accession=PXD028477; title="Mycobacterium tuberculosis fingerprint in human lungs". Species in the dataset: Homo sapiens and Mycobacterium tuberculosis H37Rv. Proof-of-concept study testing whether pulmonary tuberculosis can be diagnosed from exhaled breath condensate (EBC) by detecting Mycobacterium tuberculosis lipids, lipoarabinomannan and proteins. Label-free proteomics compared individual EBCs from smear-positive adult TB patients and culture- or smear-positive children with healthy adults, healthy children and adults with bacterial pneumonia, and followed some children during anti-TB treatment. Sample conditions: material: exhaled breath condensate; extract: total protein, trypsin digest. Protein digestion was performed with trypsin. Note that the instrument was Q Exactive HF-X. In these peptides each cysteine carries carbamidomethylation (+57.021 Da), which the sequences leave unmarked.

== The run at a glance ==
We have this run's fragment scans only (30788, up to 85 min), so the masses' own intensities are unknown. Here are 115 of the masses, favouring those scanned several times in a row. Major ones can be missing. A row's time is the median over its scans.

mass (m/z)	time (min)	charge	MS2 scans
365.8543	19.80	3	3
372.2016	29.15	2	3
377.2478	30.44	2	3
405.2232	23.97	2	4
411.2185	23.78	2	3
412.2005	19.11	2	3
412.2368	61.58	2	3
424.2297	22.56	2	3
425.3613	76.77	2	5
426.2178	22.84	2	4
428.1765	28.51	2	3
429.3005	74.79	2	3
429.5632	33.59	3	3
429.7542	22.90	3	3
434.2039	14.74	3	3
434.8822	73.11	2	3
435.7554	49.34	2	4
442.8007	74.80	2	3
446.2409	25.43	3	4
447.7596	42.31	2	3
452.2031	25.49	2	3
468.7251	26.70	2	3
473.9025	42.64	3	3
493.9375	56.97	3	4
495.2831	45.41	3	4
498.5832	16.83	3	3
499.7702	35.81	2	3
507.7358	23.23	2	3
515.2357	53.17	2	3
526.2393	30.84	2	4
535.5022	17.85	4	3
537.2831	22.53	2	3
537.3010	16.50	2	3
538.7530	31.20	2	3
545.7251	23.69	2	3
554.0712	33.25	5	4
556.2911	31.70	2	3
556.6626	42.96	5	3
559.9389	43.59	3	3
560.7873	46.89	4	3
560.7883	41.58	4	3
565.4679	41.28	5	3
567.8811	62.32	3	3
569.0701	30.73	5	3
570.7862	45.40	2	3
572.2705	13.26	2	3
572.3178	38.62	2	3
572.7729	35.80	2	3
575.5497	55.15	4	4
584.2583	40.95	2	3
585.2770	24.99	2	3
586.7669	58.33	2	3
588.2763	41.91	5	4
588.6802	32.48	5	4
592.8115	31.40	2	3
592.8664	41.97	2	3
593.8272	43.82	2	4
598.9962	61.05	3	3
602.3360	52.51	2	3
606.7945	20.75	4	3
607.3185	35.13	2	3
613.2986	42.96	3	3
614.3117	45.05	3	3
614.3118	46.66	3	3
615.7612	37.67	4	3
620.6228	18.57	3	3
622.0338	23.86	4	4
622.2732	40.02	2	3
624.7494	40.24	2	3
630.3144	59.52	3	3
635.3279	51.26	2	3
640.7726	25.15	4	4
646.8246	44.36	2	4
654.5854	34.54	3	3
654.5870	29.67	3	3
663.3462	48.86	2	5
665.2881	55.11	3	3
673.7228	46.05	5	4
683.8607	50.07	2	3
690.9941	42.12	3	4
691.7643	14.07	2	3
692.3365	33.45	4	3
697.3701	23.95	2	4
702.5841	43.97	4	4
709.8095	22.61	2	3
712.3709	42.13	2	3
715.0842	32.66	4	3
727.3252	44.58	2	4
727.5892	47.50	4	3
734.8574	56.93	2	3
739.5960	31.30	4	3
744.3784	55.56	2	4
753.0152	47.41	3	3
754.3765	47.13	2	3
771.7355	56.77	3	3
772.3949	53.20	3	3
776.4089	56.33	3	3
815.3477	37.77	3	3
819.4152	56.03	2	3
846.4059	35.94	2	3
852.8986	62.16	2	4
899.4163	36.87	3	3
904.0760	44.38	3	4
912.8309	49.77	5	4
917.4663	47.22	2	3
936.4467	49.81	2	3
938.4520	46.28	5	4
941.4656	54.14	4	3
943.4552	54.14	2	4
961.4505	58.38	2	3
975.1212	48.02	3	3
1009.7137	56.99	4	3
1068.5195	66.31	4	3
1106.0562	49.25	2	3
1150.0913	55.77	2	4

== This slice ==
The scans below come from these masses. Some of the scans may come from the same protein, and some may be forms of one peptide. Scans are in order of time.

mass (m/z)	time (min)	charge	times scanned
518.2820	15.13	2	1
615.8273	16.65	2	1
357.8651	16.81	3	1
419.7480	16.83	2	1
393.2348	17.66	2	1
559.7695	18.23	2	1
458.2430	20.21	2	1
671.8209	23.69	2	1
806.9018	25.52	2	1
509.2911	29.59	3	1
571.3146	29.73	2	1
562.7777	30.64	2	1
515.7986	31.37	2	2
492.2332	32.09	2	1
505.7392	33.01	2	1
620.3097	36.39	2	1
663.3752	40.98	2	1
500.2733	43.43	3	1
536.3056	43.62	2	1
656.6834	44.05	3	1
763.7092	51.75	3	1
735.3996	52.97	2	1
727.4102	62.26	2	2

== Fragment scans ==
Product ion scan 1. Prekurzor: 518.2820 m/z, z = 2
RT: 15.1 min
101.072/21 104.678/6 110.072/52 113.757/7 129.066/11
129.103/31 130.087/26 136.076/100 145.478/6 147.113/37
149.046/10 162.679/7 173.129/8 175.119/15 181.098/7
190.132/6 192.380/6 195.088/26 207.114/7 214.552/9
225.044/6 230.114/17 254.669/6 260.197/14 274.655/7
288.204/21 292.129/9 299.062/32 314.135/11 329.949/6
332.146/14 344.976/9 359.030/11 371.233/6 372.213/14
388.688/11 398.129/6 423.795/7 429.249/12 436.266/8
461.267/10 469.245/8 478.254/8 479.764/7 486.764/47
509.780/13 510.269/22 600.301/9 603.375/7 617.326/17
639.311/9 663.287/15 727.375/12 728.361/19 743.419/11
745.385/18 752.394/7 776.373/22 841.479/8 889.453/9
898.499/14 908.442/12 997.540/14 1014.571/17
Marked peaks: 147.113 is y1 +K, 260.197 is y2 +L, 603.375 is y5 +TEL, 841.479 is y7 +HT, 898.499 is y8 +G, 195.088 is b2 +HG, 332.146 is b3 +H, 663.287 is b6 +TTE, 776.373 is b7 +L, 388.688 is b7^2, 889.453 is b8 +L, 129.103 is y1-18, 130.087 is y1-17, 314.135 is b3-18, 110.072 is immonium H
Best match: HGHTTELLK (0.99)
Source protein: ATP synthase subunit a (atpB, P9WPV7, Mycobacterium tuberculosis)

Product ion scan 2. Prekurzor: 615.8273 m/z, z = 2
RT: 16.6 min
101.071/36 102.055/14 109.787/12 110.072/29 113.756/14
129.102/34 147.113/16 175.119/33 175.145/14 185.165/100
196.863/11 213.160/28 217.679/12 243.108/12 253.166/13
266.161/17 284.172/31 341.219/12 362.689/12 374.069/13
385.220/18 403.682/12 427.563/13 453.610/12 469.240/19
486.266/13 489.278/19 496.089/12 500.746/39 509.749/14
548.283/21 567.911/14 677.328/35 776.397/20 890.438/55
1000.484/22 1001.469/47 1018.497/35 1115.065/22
Marked peaks: 147.113 is y1 +K, 284.172 is y2 +H, 385.220 is y3 +T, 548.283 is y4 +Y, 677.328 is y5 +E, 776.397 is y6 +V, 890.438 is y7 +N, 1018.497 is y8 +Q, 509.749 is y8^2, 213.160 is b2 +LV, 341.219 is b3 +Q, 129.102 is y1-18, 266.161 is y2-18, 1000.484 is y8-18, 1001.469 is y8-17, 500.746 is y8-18^2, 185.165 is a2, 243.108 is QN internal, 101.071 is immonium Q, 102.055 is immonium E, 110.072 is immonium H
Best match: LVQNVEYTHK (0.99)
Source protein: Elongation factor G (fusA, P9WNM7, Mycobacterium tuberculosis)

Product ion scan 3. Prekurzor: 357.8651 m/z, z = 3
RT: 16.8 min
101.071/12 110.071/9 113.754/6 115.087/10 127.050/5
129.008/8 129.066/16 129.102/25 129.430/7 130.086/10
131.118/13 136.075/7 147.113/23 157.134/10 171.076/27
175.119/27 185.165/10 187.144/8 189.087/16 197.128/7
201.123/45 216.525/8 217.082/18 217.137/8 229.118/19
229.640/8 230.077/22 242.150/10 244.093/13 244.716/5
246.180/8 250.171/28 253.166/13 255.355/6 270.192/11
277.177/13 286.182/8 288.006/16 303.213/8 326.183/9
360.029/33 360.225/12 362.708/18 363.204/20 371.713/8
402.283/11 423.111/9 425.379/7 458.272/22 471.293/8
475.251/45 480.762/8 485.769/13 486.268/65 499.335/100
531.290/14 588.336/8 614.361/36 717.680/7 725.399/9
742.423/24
Marked peaks: 175.119 is y1 +R, 303.213 is y2 +K, 402.283 is y3 +V, 499.335 is y4 +P, 250.171 is y4^2, 614.361 is y5 +D, 742.423 is y6 +Q, 371.713 is y6^2, 485.769 is y8^2 +DL, 217.082 is b2 +TD, 725.399 is y6-17, 362.708 is y6-18^2, 363.204 is y6-17^2, 189.087 is a2, 101.071 is immonium Q
Best match: TDLQDPVKR (0.99)
Source protein: Putative thiosulfate sulfurtransferase (cysA1, P9WHF9, Mycobacterium tuberculosis)
Probably co-isolated: LRSEIDNVK, 3+, precursor 358.54. Ions: 147.113 is y1, 246.180 is y2, 270.192 is b2, 360.225 is y3, 475.251 is y4, 486.268 is b4, 588.336 is y5

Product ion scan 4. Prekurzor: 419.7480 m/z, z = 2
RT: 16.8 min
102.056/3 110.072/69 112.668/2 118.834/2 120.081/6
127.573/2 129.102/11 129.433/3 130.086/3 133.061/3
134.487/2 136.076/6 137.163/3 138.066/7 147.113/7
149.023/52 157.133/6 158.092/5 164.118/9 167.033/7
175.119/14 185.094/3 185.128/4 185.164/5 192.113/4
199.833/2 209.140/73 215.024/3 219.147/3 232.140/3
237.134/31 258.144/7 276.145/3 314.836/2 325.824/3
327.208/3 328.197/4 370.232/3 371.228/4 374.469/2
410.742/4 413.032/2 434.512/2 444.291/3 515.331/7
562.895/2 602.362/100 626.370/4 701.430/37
Marked peaks: 175.119 is y1 +R, 232.140 is y2 +G, 444.291 is y4 +VL, 515.331 is y5 +A, 602.362 is y6 +S, 701.430 is y7 +V, 237.134 is b2 +HV, 158.092 is y1-17, 328.197 is y3-17, 209.140 is a2, 410.742 is prec-18^2, 258.144 is VSA internal, 371.228 is SAVL internal, 110.072 is immonium H
Best match: HVSAVLGR (0.99)
Source protein: L-cysteine desulfhydrase Cds1 (cds1, O69652, Mycobacterium tuberculosis)

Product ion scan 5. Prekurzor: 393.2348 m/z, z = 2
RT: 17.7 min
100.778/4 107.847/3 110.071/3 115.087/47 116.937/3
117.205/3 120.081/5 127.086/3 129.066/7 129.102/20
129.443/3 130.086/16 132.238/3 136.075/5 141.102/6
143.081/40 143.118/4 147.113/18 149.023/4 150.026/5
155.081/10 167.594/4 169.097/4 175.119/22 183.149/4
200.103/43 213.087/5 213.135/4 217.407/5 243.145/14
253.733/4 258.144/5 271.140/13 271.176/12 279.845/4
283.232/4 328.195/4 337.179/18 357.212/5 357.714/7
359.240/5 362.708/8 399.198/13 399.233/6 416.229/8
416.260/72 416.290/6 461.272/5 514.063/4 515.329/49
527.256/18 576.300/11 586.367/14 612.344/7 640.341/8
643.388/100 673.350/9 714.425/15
Marked peaks: 175.119 is y1 +R, 359.240 is y3 +AI, 416.260 is y4 +G, 515.329 is y5 +V, 586.367 is y6 +A, 643.388 is y7 +G, 714.425 is y8 +A, 357.714 is y8^2, 143.081 is b2 +AA, 200.103 is b3 +G, 271.140 is b4 +A, 271.176 is y2-17, 399.233 is y4-17, 115.087 is a2, 243.145 is a4, 129.066 is AG internal
Best match: AAGAVGAIR (0.99)
Source protein: Putative peptidoglycan hydrolase Rv2525c (Rv2525c, I6XEI5, Mycobacterium tuberculosis)

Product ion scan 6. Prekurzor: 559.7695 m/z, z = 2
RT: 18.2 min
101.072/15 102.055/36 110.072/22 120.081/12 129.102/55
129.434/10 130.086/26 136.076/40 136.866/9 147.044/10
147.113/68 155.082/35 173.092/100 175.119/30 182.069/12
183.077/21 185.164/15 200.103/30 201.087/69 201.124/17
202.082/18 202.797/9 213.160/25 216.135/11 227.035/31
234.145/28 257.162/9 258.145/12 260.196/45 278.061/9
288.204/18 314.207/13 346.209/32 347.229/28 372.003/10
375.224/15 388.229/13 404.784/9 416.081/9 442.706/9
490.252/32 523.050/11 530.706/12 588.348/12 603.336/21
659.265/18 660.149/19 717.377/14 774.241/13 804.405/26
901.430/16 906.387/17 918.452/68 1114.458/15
Marked peaks: 147.113 is y1 +K, 260.196 is y2 +I, 375.224 is y3 +D, 490.252 is y4 +D, 603.336 is y5 +I, 717.377 is y6 +N, 804.405 is y7 +S, 918.452 is y8 +N, 201.087 is b2 +AE, 129.102 is y1-18, 130.086 is y1-17, 901.430 is y8-17, 183.077 is b2-18, 173.092 is a2, 202.082 is NS internal, 102.055 is immonium E
Best match: AENSNIDDIK (0.99)
Source protein: Heparin-binding hemagglutinin (hbhA, P9WIP9, Mycobacterium tuberculosis)

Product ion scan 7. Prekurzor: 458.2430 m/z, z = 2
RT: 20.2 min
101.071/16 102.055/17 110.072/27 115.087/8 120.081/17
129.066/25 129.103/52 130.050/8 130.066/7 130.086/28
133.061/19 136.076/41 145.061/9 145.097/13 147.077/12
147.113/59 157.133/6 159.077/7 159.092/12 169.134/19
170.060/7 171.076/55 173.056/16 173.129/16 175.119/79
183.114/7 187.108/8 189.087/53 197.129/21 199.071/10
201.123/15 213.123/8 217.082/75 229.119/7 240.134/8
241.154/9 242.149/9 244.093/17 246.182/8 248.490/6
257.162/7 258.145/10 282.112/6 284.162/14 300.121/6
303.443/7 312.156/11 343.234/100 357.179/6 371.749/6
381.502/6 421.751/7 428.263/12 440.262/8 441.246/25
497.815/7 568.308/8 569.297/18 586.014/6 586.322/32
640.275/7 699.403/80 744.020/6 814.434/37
Compared with scan 3, the neutral mass is about 156.10 Da lighter. Shared peaks include that scan's b2. Moved by the same mass: that scan's y2 to 147.113 (y1 here), y3 to 246.182 (y2 here), y4 to 343.234 (y3 here), y6 to 586.322 (y5 here).
Marked peaks: 147.113 is y1 +K, 246.182 is y2 +V, 343.234 is y3 +P, 586.322 is y5 +QD, 699.403 is y6 +L, 814.434 is y7 +D, 217.082 is b2 +TD, 129.103 is y1-18, 130.086 is y1-17, 568.308 is y5-18, 569.297 is y5-17, 199.071 is b2-18, 312.156 is b3-18, 189.087 is a2, 169.134 is PV-28 internal, 197.129 is PV internal, 201.123 is DL-28 internal, 229.119 is DL internal, 242.149 is LQ internal, 244.093 is QD internal, 357.179 is DLQ internal, 101.071 is immonium Q
Best match: TDLQDPVK (0.99)
Source protein: Putative thiosulfate sulfurtransferase (cysA1, P9WHF9, Mycobacterium tuberculosis)

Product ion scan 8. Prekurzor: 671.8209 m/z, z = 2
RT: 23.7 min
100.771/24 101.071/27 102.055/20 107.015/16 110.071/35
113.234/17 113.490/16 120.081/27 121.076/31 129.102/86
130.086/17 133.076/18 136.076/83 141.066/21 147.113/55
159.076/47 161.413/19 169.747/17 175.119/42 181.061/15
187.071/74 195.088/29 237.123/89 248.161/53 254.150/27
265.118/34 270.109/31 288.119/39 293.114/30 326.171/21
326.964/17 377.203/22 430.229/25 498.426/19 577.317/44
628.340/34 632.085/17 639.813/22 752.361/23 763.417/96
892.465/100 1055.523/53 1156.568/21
Marked peaks: 147.113 is y1 +K, 248.161 is y2 +T, 377.203 is y3 +E, 577.317 is y5 +TV, 763.417 is y7 +SV, 892.465 is y8 +E, 1055.523 is y9 +Y, 1156.568 is y10 +T, 187.071 is b2 +GE, 288.119 is b3 +T, 129.102 is y1-18, 130.086 is y1-17, 270.109 is b3-18, 159.076 is a2, 237.123 is TY-28 internal, 265.118 is TY internal, 293.114 is YE internal, 102.055 is immonium E, 136.076 is immonium Y
Best match: GETYESVTVETK (0.99)
Source protein: Possible enoyl-CoA hydratase EchA21 (Enoyl hydrase) (Unsaturated acyl-CoA hydratase) (Crotonase) (echA21, P75019, Mycobacterium tuberculosis)

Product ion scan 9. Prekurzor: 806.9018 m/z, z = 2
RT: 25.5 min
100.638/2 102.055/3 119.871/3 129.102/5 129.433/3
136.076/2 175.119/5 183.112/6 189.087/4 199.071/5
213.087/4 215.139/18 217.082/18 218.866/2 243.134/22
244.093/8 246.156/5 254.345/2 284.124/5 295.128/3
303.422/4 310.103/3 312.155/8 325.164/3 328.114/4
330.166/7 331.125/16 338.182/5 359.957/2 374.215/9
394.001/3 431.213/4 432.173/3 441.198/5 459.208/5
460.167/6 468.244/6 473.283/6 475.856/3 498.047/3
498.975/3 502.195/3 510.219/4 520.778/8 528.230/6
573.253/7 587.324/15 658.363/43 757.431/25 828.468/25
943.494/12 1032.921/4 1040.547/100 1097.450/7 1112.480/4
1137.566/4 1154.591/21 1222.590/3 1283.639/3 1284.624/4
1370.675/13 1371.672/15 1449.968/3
Marked peaks: 175.119 is y1 +R, 246.156 is y2 +A, 374.215 is y3 +Q, 473.283 is y4 +V, 587.324 is y5 +N, 658.363 is y6 +A, 757.431 is y7 +V, 828.468 is y8 +A, 943.494 is y9 +D, 1040.547 is y10 +P, 520.778 is y10^2, 1154.591 is y11 +N, 1283.639 is y12 +E, 1370.675 is y13 +S, 243.134 is b2 +IE, 330.166 is b3 +S, 459.208 is b4 +E, 573.253 is b5 +N, 1137.566 is y11-17, 312.155 is b3-18, 441.198 is b4-18, 215.139 is a2, 431.213 is a4, 189.087 is ES-28 internal, 199.071 is ES-18 internal, 213.087 is PD internal, 217.082 is ES internal, 244.093 is EN internal, 284.124 is PDA internal, 331.125 is SEN internal, 460.167 is ESEN internal, 102.055 is immonium E, 1371.672 is y13 isotope
Best match: IESENPDAVANVQAR (0.99)
Source protein: Meromycolate extension acyl carrier protein (acpM, P9WQF3, Mycobacterium tuberculosis)

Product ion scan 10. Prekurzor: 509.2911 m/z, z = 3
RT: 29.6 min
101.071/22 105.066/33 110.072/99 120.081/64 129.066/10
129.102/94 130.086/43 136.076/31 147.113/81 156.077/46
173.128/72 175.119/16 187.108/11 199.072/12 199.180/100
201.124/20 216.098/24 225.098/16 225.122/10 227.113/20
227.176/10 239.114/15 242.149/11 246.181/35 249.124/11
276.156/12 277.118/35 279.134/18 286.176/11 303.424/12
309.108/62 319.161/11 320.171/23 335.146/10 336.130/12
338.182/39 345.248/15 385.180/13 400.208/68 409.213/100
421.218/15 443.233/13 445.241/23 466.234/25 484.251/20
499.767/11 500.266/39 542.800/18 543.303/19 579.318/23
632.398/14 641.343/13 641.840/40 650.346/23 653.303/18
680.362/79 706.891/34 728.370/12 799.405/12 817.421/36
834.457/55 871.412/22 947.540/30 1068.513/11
Marked peaks: 147.113 is y1 +K, 246.181 is y2 +V, 345.248 is y3 +V, 173.128 is y3^2, 632.398 is y6 +TSV, 834.457 is y8 +SD, 947.540 is y9 +I, 542.800 is y10^2 +H, 650.346 is y12^2 +QS, 706.891 is y13^2 +L, 227.176 is b2 +IL, 579.318 is b5 +QSH, 129.102 is y1-18, 130.086 is y1-17, 817.421 is y8-17, 409.213 is y8-17^2, 641.343 is y12-18^2, 641.840 is y12-17^2, 199.180 is a2, 187.108 is SV internal, 201.124 is IS internal, 216.098 is QS internal, 225.098 is SH internal, 242.149 is LQ internal, 286.176 is SVV internal, 320.171 is SHI-18 internal, 338.182 is SHI internal, 101.071 is immonium Q, 110.072 is immonium H, 543.303 is y10^2 isotope
Best match: ILQSHISDTSVVVK (0.99)
Source protein: Keratin, type II cuticular Hb3 (KRT83, P78385, Homo sapiens) (or a close relative)

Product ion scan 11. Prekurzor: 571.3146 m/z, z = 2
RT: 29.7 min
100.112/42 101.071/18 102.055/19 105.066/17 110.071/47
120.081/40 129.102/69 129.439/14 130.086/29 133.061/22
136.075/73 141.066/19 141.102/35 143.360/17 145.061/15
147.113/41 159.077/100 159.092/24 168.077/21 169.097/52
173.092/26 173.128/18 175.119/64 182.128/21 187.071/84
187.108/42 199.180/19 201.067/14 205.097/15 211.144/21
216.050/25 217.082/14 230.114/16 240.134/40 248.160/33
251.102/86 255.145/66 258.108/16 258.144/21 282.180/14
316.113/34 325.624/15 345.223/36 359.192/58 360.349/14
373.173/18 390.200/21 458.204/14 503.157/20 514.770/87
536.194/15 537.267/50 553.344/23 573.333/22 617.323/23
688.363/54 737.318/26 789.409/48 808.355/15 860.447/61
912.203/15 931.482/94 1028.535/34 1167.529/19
Marked peaks: 175.119 is y1 +R, 617.323 is y5, 688.363 is y6 +A, 789.409 is y7 +T, 860.447 is y8 +A, 931.482 is y9 +A, 1028.535 is y10 +P, 514.770 is y10^2, 211.144 is b2 +IP, 282.180 is b3 +A, 240.134 is PAA internal, 373.173 is ATAE internal, 102.055 is immonium E
Best match: IPAATAEALER (0.99)
Source protein: Phenolphthiocerol/phthiocerol polyketide synthase subunit E (ppsE, P9WQE1, Mycobacterium tuberculosis)

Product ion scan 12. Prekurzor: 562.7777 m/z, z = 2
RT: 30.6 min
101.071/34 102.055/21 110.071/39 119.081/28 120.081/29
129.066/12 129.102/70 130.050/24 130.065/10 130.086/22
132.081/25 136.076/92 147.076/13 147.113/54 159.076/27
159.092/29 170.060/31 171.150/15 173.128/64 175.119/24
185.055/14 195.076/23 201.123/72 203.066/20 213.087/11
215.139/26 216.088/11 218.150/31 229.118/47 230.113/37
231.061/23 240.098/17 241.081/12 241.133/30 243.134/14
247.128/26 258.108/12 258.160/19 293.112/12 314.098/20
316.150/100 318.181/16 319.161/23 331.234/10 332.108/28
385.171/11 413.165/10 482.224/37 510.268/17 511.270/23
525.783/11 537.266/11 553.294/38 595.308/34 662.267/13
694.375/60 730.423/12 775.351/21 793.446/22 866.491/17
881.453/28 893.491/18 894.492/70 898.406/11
Marked peaks: 147.113 is y1 +K, 319.161 is y3 +GD, 482.224 is y4 +Y, 595.308 is y5 +I, 694.375 is y6 +V, 793.446 is y7 +V, 894.492 is y8 +T, 231.061 is b2 +DD, 332.108 is b3 +T, 129.102 is y1-18, 130.086 is y1-17, 314.098 is b3-18, 413.165 is b4-18, 203.066 is a2, 316.150 is DTV internal, 136.076 is immonium Y
Best match: DDTVVIYGDK (0.99)
Source protein: Putative thiosulfate sulfurtransferase SseA (sseA, P9WHF7, Mycobacterium tuberculosis)

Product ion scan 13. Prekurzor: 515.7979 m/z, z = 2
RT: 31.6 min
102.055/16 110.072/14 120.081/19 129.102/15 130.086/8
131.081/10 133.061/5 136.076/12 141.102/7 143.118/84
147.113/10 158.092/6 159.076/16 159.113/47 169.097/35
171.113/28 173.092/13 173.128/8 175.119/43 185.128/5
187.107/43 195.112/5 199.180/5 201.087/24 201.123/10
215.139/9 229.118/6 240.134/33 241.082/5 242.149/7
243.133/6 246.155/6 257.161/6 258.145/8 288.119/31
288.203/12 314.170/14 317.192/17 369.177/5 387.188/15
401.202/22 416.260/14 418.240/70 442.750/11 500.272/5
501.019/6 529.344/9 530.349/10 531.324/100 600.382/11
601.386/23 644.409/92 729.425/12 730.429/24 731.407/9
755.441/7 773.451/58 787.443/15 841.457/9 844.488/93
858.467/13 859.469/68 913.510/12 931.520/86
Marked peaks: 175.119 is y1 +R, 246.155 is y2 +A, 317.192 is y3 +A, 418.240 is y4 +T, 531.324 is y5 +I, 644.409 is y6 +L, 773.451 is y7 +E, 844.488 is y8 +A, 931.520 is y9 +S, 187.107 is b2 +VS, 258.145 is b3 +A, 387.188 is b4 +E, 500.272 is b5 +L, 158.092 is y1-17, 257.161 is y5-18^2, 755.441 is y7-18, 913.510 is y9-18, 169.097 is b2-18, 240.134 is b3-18, 369.177 is b4-18, 159.113 is a2, 131.081 is SA-28 internal, 159.076 is SA internal, 173.092 is TA internal, 201.087 is AE internal, 215.139 is IT internal, 243.133 is EL internal, 288.119 is SAE internal, 314.170 is AEL internal, 401.202 is SAEL internal, 102.055 is immonium E
Best match: VSAELITAAR (0.99)
Source protein: Electron transfer flavoprotein subunit alpha (etfA, P9WNG9, Mycobacterium tuberculosis)

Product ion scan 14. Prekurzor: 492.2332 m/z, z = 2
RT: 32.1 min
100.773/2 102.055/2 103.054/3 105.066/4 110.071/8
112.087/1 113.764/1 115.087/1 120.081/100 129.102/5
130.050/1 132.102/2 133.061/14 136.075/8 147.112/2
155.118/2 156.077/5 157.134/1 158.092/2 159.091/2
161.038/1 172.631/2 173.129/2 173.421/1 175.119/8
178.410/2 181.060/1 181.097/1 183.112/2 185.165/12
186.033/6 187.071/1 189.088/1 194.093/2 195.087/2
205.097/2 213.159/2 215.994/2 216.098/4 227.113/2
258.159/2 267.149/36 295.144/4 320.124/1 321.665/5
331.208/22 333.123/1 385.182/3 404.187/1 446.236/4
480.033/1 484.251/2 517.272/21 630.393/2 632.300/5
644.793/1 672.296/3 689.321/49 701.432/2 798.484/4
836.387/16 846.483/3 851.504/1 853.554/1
Marked peaks: 175.119 is y1 +R, 331.208 is y3 +GV, 446.236 is y4 +D, 517.272 is y5 +A, 632.300 is y6 +D, 689.321 is y7 +G, 836.387 is y8 +F, 295.144 is b2 +FF, 158.092 is y1-17, 672.296 is y7-17, 267.149 is a2, 187.071 is DA internal, 205.097 is FG internal, 320.124 is FGD internal, 112.087 is immonium R-17, 120.081 is immonium F
Best match: FFGDADGVR (0.99)
Source protein: Aspartate aminotransferase (Rv3722c, O69689, Mycobacterium tuberculosis)

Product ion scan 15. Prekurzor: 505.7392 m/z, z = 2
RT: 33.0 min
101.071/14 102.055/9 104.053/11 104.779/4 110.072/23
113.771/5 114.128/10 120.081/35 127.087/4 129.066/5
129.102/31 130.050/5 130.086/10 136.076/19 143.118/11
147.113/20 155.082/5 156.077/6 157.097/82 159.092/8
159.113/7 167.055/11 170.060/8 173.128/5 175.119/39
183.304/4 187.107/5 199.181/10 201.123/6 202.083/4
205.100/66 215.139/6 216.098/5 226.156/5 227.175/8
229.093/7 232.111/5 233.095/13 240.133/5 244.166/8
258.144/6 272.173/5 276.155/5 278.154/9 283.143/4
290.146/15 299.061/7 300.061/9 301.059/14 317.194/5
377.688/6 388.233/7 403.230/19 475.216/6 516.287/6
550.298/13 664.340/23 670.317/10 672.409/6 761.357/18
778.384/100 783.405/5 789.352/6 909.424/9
Marked peaks: 175.119 is y1 +R, 290.146 is y2 +D, 403.230 is y3 +L, 550.298 is y4 +F, 664.340 is y5 +N, 778.384 is y6 +N, 909.424 is y7 +M, 233.095 is b2 +TM, 761.357 is y6-17, 205.100 is a2, 229.093 is NN internal, 104.053 is immonium M, 120.081 is immonium F
Best match: TMNNFLDR (0.99)
Source protein: Desmoglein-1 (DSG1, Q02413, Homo sapiens)

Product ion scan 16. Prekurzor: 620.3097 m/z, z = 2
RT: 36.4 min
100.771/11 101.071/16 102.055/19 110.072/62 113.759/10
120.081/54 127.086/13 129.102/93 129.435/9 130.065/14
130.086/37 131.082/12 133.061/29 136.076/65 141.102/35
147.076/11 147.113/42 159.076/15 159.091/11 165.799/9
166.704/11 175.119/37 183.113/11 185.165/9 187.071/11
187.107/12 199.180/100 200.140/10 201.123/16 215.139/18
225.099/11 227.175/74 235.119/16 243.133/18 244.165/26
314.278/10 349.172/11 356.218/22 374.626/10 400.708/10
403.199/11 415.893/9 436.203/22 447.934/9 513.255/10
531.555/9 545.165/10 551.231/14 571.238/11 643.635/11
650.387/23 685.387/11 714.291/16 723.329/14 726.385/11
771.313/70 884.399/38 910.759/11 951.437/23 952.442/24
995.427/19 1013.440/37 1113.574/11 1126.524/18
Marked peaks: 147.113 is y1 +K, 349.172 is y3 +SD, 436.203 is y4 +S, 551.231 is y5 +D, 714.291 is y6 +Y, 771.313 is y7 +G, 884.399 is y8 +I, 1013.440 is y9 +E, 1126.524 is y10 +L, 227.175 is b2 +IL, 356.218 is b3 +E, 129.102 is y1-18, 130.086 is y1-17, 995.427 is y9-18, 199.180 is a2, 215.139 is LE-28 internal, 243.133 is LE internal, 102.055 is immonium E, 136.076 is immonium Y
Best match: ILEIGYDSSDK (0.99)
Source protein: S-adenosylmethionine synthase (metK, P9WGV1, Mycobacterium tuberculosis)

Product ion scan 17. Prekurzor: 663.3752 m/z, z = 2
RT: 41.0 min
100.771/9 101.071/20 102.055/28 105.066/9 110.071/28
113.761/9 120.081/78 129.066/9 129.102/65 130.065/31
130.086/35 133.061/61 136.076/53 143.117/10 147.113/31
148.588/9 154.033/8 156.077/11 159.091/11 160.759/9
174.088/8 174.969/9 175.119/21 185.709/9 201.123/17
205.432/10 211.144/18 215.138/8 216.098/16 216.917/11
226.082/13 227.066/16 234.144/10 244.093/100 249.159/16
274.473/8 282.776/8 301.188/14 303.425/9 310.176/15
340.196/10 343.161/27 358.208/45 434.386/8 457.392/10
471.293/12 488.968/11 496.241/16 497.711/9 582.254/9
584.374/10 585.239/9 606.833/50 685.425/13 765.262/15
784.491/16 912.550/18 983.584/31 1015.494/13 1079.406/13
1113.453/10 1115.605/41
Marked peaks: 147.113 is y1 +K, 301.188 is y3 +PG, 358.208 is y4 +G, 471.293 is y5 +I, 584.374 is y6 +L, 685.425 is y7 +T, 784.491 is y8 +V, 912.550 is y9 +Q, 983.584 is y10 +A, 244.093 is b2 +DQ, 343.161 is b3 +V, 129.102 is y1-18, 130.086 is y1-17, 340.196 is y4-18, 226.082 is b2-18, 227.066 is b2-17, 216.098 is a2, 101.071 is immonium Q
Best match: DQVAQVTLIGPGK (0.99)
Source protein: Possible enoyl-CoA hydratase EchA21 (Enoyl hydrase) (Unsaturated acyl-CoA hydratase) (Crotonase) (echA21, P75019, Mycobacterium tuberculosis)

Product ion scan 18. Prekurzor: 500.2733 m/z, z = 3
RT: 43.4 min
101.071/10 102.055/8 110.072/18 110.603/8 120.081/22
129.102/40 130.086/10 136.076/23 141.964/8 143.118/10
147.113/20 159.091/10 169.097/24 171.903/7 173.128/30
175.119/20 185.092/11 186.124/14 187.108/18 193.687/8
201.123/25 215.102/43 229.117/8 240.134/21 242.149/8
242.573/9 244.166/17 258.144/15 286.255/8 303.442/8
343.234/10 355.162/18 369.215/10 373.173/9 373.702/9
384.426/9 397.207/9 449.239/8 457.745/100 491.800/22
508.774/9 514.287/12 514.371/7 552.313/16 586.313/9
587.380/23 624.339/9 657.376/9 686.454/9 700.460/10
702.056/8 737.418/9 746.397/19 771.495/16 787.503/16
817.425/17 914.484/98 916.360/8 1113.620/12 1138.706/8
Marked peaks: 175.119 is y1 +R, 552.313 is y4 +YTL, 746.397 is y6 +GH, 373.702 is y6^2, 817.425 is y7 +A, 914.484 is y8 +P, 457.745 is y8^2, 514.287 is y9^2 +L, 586.313 is y11^2 +SG, 215.102 is b2 +VD, 186.124 is y3-18^2, 397.207 is b4-18, 187.108 is a2, 169.097 is PA internal, 173.128 is LS-28 internal, 201.123 is LS internal, 229.117 is DL internal, 240.134 is LSG-18 internal, 258.144 is LSG internal, 373.173 is DLSG internal, 110.072 is immonium H, 136.076 is immonium Y
Best match: VDLSGLPAGHYTLR (0.99)
Source protein: Secreted protein (Rv1006, O05592, Mycobacterium tuberculosis)

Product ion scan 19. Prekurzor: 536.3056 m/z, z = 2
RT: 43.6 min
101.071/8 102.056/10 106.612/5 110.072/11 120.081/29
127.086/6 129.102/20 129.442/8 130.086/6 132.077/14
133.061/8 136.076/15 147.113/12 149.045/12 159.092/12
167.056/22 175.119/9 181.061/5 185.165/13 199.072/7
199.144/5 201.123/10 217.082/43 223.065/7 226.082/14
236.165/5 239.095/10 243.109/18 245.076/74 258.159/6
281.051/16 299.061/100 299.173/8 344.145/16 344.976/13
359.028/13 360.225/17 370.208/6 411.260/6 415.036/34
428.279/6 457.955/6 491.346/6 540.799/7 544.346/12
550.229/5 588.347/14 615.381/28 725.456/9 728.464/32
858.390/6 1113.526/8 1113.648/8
Marked peaks: 147.113 is y1 +K, 360.225 is y3 +NV, 544.346 is y5 +AI, 615.381 is y6 +A, 728.464 is y7 +L, 245.076 is b2 +DE, 344.145 is b3 +V, 129.102 is y1-18, 130.086 is y1-17, 217.082 is a2, 299.173 is AIN internal, 370.208 is AAIN internal, 102.056 is immonium E
Best match: DEVLAAINVK (0.99)
Source protein: Putative thiosulfate sulfurtransferase (cysA1, P9WHF9, Mycobacterium tuberculosis)

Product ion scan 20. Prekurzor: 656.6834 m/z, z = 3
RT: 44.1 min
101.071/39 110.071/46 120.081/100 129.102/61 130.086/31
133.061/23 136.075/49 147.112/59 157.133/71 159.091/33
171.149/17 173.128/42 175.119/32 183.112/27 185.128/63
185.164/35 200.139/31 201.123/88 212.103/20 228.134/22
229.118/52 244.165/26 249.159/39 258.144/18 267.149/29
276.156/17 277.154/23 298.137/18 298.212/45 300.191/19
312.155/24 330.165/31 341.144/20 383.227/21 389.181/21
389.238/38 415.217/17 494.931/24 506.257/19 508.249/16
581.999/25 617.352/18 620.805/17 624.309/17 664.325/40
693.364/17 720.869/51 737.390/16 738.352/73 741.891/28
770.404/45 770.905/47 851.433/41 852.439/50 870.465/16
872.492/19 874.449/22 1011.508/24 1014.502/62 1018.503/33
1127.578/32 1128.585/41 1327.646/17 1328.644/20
Marked peaks: 147.112 is y1 +K, 276.156 is y2 +E, 389.238 is y3 +L, 617.352 is y5 +ID, 874.449 is y8 +AAD, 1011.508 is y9 +H, 506.257 is y9^2, 620.805 is y11^2 +TQ, 1327.646 is y12 +S, 664.325 is y12^2, 720.869 is y13^2 +I, 770.404 is y14^2 +V, 870.465 is y16^2 +TV, 229.118 is b2 +LD, 330.165 is b3 +T, 129.102 is y1-18, 130.086 is y1-17, 258.144 is y2-18, 312.155 is b3-18, 201.123 is a2, 300.191 is TVV internal, 415.217 is DTVV internal, 101.071 is immonium Q, 110.071 is immonium H, 770.905 is y14^2 isotope, 1328.644 is y12 isotope
Best match: LDTVVISTQHAADIDLEK (0.99)
Source protein: S-adenosylmethionine synthase (metK, P9WGV1, Mycobacterium tuberculosis)

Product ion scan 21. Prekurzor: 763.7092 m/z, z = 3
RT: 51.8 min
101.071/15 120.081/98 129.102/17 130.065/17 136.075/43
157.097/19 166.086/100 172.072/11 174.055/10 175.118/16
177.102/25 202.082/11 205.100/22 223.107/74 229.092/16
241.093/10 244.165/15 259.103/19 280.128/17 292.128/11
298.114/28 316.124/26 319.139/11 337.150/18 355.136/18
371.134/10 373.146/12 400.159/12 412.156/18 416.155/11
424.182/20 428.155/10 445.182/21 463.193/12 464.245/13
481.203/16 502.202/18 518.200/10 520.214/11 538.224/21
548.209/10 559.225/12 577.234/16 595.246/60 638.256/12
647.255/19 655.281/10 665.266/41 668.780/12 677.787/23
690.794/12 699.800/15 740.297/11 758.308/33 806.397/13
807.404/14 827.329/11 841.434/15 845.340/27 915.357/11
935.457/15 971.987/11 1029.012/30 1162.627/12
Marked peaks: 175.118 is y1 +R, 841.434 is y14^2, 971.987 is y16^2 +NF, 1029.012 is y17^2 +N, 205.100 is a2, 319.139 is a3, 101.071 is immonium Q, 120.081 is immonium F, 136.075 is immonium Y
Best match: TMNNFLDREQYGQYALAVR (0.60); else none of these (0.40)
Source protein: Desmoglein-1 (DSG1, Q02413, Homo sapiens), if the peptide is right

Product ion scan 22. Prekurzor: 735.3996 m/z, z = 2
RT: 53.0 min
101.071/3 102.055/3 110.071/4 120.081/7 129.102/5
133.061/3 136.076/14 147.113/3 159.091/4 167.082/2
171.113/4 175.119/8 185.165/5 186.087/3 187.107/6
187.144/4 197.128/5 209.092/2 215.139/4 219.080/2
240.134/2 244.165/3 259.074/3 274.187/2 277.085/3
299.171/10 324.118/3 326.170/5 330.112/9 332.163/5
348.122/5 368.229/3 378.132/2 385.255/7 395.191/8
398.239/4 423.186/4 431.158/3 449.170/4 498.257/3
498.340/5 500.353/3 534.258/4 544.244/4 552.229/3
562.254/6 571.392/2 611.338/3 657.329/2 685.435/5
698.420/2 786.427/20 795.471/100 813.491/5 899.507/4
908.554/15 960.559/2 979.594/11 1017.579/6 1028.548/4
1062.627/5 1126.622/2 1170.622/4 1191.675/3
Marked peaks: 175.119 is y1 +R, 385.255 is y3 +PL, 498.340 is y4 +L, 698.420 is y6 +AE, 795.471 is y7 +P, 398.239 is y7^2, 908.554 is y8 +L, 979.594 is y9 +A, 1126.622 is y10 +M[Oxidation], 215.139 is b2 +LT, 562.254 is b5 +EM[Oxidation]A, 368.229 is y3-17, 1062.627 is y10-64, 1191.675 is y11-64, 197.128 is b2-18, 326.170 is b3-18, 498.257 is b5-64, 544.244 is b5-18, 611.338 is b6-64, 657.329 is b6-18, 187.144 is a2, 534.258 is a5, 219.080 is M[Oxidation]A internal, 259.074 is EM[Oxidation]-18 internal, 277.085 is EM[Oxidation] internal, 330.112 is EM[Oxidation]A-18 internal, 332.163 is M[Oxidation]AL internal, 348.122 is EM[Oxidation]A internal, 378.132 is TEM[Oxidation] internal, 449.170 is TEM[Oxidation]A internal, 102.055 is immonium E
Best match: LTEM[Oxidation]ALPAELPLR (0.90)
Source protein: ESX-3 secretion system protein EccD3 (eccD3, P9WNQ3, Mycobacterium tuberculosis)

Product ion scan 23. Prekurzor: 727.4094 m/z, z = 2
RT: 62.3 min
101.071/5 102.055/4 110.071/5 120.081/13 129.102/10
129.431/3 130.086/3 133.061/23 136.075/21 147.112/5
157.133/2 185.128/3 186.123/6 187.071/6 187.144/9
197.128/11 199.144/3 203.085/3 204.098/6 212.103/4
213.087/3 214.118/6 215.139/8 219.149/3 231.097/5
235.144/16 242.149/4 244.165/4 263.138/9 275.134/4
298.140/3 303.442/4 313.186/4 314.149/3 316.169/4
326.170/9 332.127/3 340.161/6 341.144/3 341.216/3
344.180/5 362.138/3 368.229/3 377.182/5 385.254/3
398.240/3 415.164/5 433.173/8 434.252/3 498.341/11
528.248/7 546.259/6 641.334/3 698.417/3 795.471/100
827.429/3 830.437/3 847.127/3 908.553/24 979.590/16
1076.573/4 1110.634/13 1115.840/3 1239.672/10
Relative to scan 22, the neutral mass is about 15.98 Da lighter. Shared peaks include scan 22's b2, y3, y4, y6, y7, y7^2, y8 and y9. Shifted by that mass: that scan's y10 to 1110.634.
Marked peaks: 385.254 is y3 +PLR, 498.341 is y4 +L, 698.417 is y6 +AE, 795.471 is y7 +P, 398.240 is y7^2, 908.553 is y8 +L, 979.590 is y9 +A, 1110.634 is y10 +M, 1239.672 is y11 +E, 215.139 is b2 +LT, 344.180 is b3 +E, 546.259 is b5 +MA, 827.429 is b8 +LPA, 368.229 is y3-17, 197.128 is b2-18, 326.170 is b3-18, 528.248 is b5-18, 641.334 is b6-18, 187.144 is a2, 157.133 is AL-28 internal, 185.128 is AL internal, 203.085 is MA internal, 213.087 is TE-18 internal, 231.097 is TE internal, 298.140 is PAE internal, 316.169 is MAL internal, 332.127 is EMA internal, 362.138 is TEM internal, 433.173 is TEMA internal, 102.055 is immonium E
Best match: LTEMALPAELPLR (0.99)
Source protein: ESX-3 secretion system protein EccD3 (eccD3, P9WNQ3, Mycobacterium tuberculosis)

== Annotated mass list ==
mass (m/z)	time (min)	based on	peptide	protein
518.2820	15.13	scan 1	HGHTTELLK	atpB
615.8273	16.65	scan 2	LVQNVEYTHK	fusA
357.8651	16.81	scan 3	TDLQDPVKR	cysA1
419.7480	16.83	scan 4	HVSAVLGR	cds1
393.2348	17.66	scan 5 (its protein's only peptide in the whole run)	AAGAVGAIR	Rv2525c (rests on one peptide)
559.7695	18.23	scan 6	AENSNIDDIK	hbhA
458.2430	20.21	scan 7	TDLQDPVK	cysA1
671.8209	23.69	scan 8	GETYESVTVETK	echA21
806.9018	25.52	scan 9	IESENPDAVANVQAR	acpM
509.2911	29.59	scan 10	ILQSHISDTSVVVK	KRT83 (or a close relative)
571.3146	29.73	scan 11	IPAATAEALER	ppsE
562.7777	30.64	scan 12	DDTVVIYGDK	sseA
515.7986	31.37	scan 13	VSAELITAAR	etfA
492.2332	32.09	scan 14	FFGDADGVR	Rv3722c
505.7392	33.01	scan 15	TMNNFLDR	DSG1
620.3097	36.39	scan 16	ILEIGYDSSDK	metK
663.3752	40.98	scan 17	DQVAQVTLIGPGK	echA21
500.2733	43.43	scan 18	VDLSGLPAGHYTLR	Secreted protein (O05592)
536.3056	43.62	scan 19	DEVLAAINVK	cysA1
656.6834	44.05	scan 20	LDTVVISTQHAADIDLEK	metK
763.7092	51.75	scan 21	TMNNFLDREQYGQYALAVR (uncertain)	DSG1, if the peptide is right
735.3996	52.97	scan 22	LTEM[Oxidation]ALPAELPLR	eccD3
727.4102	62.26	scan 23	LTEMALPAELPLR	eccD3

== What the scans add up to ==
- Scans 3, 7 and 19: 3 peptides of Putative thiosulfate sulfurtransferase (cysA1, P9WHF9, Mycobacterium tuberculosis). These scans cover residues 49-57 and 149-158 of its 277 residues.
- Scans 8 and 17: 2 peptides of Possible enoyl-CoA hydratase EchA21 (Enoyl hydrase) (Unsaturated acyl-CoA hydratase) (Crotonase) (echA21, P75019, Mycobacterium tuberculosis). These scans cover residues 2-26 of its 274 residues.
- Scans 16 and 20: 2 peptides of S-adenosylmethionine synthase (metK, P9WGV1, Mycobacterium tuberculosis). These scans cover residues 78-88 and 196-213 of its 403 residues.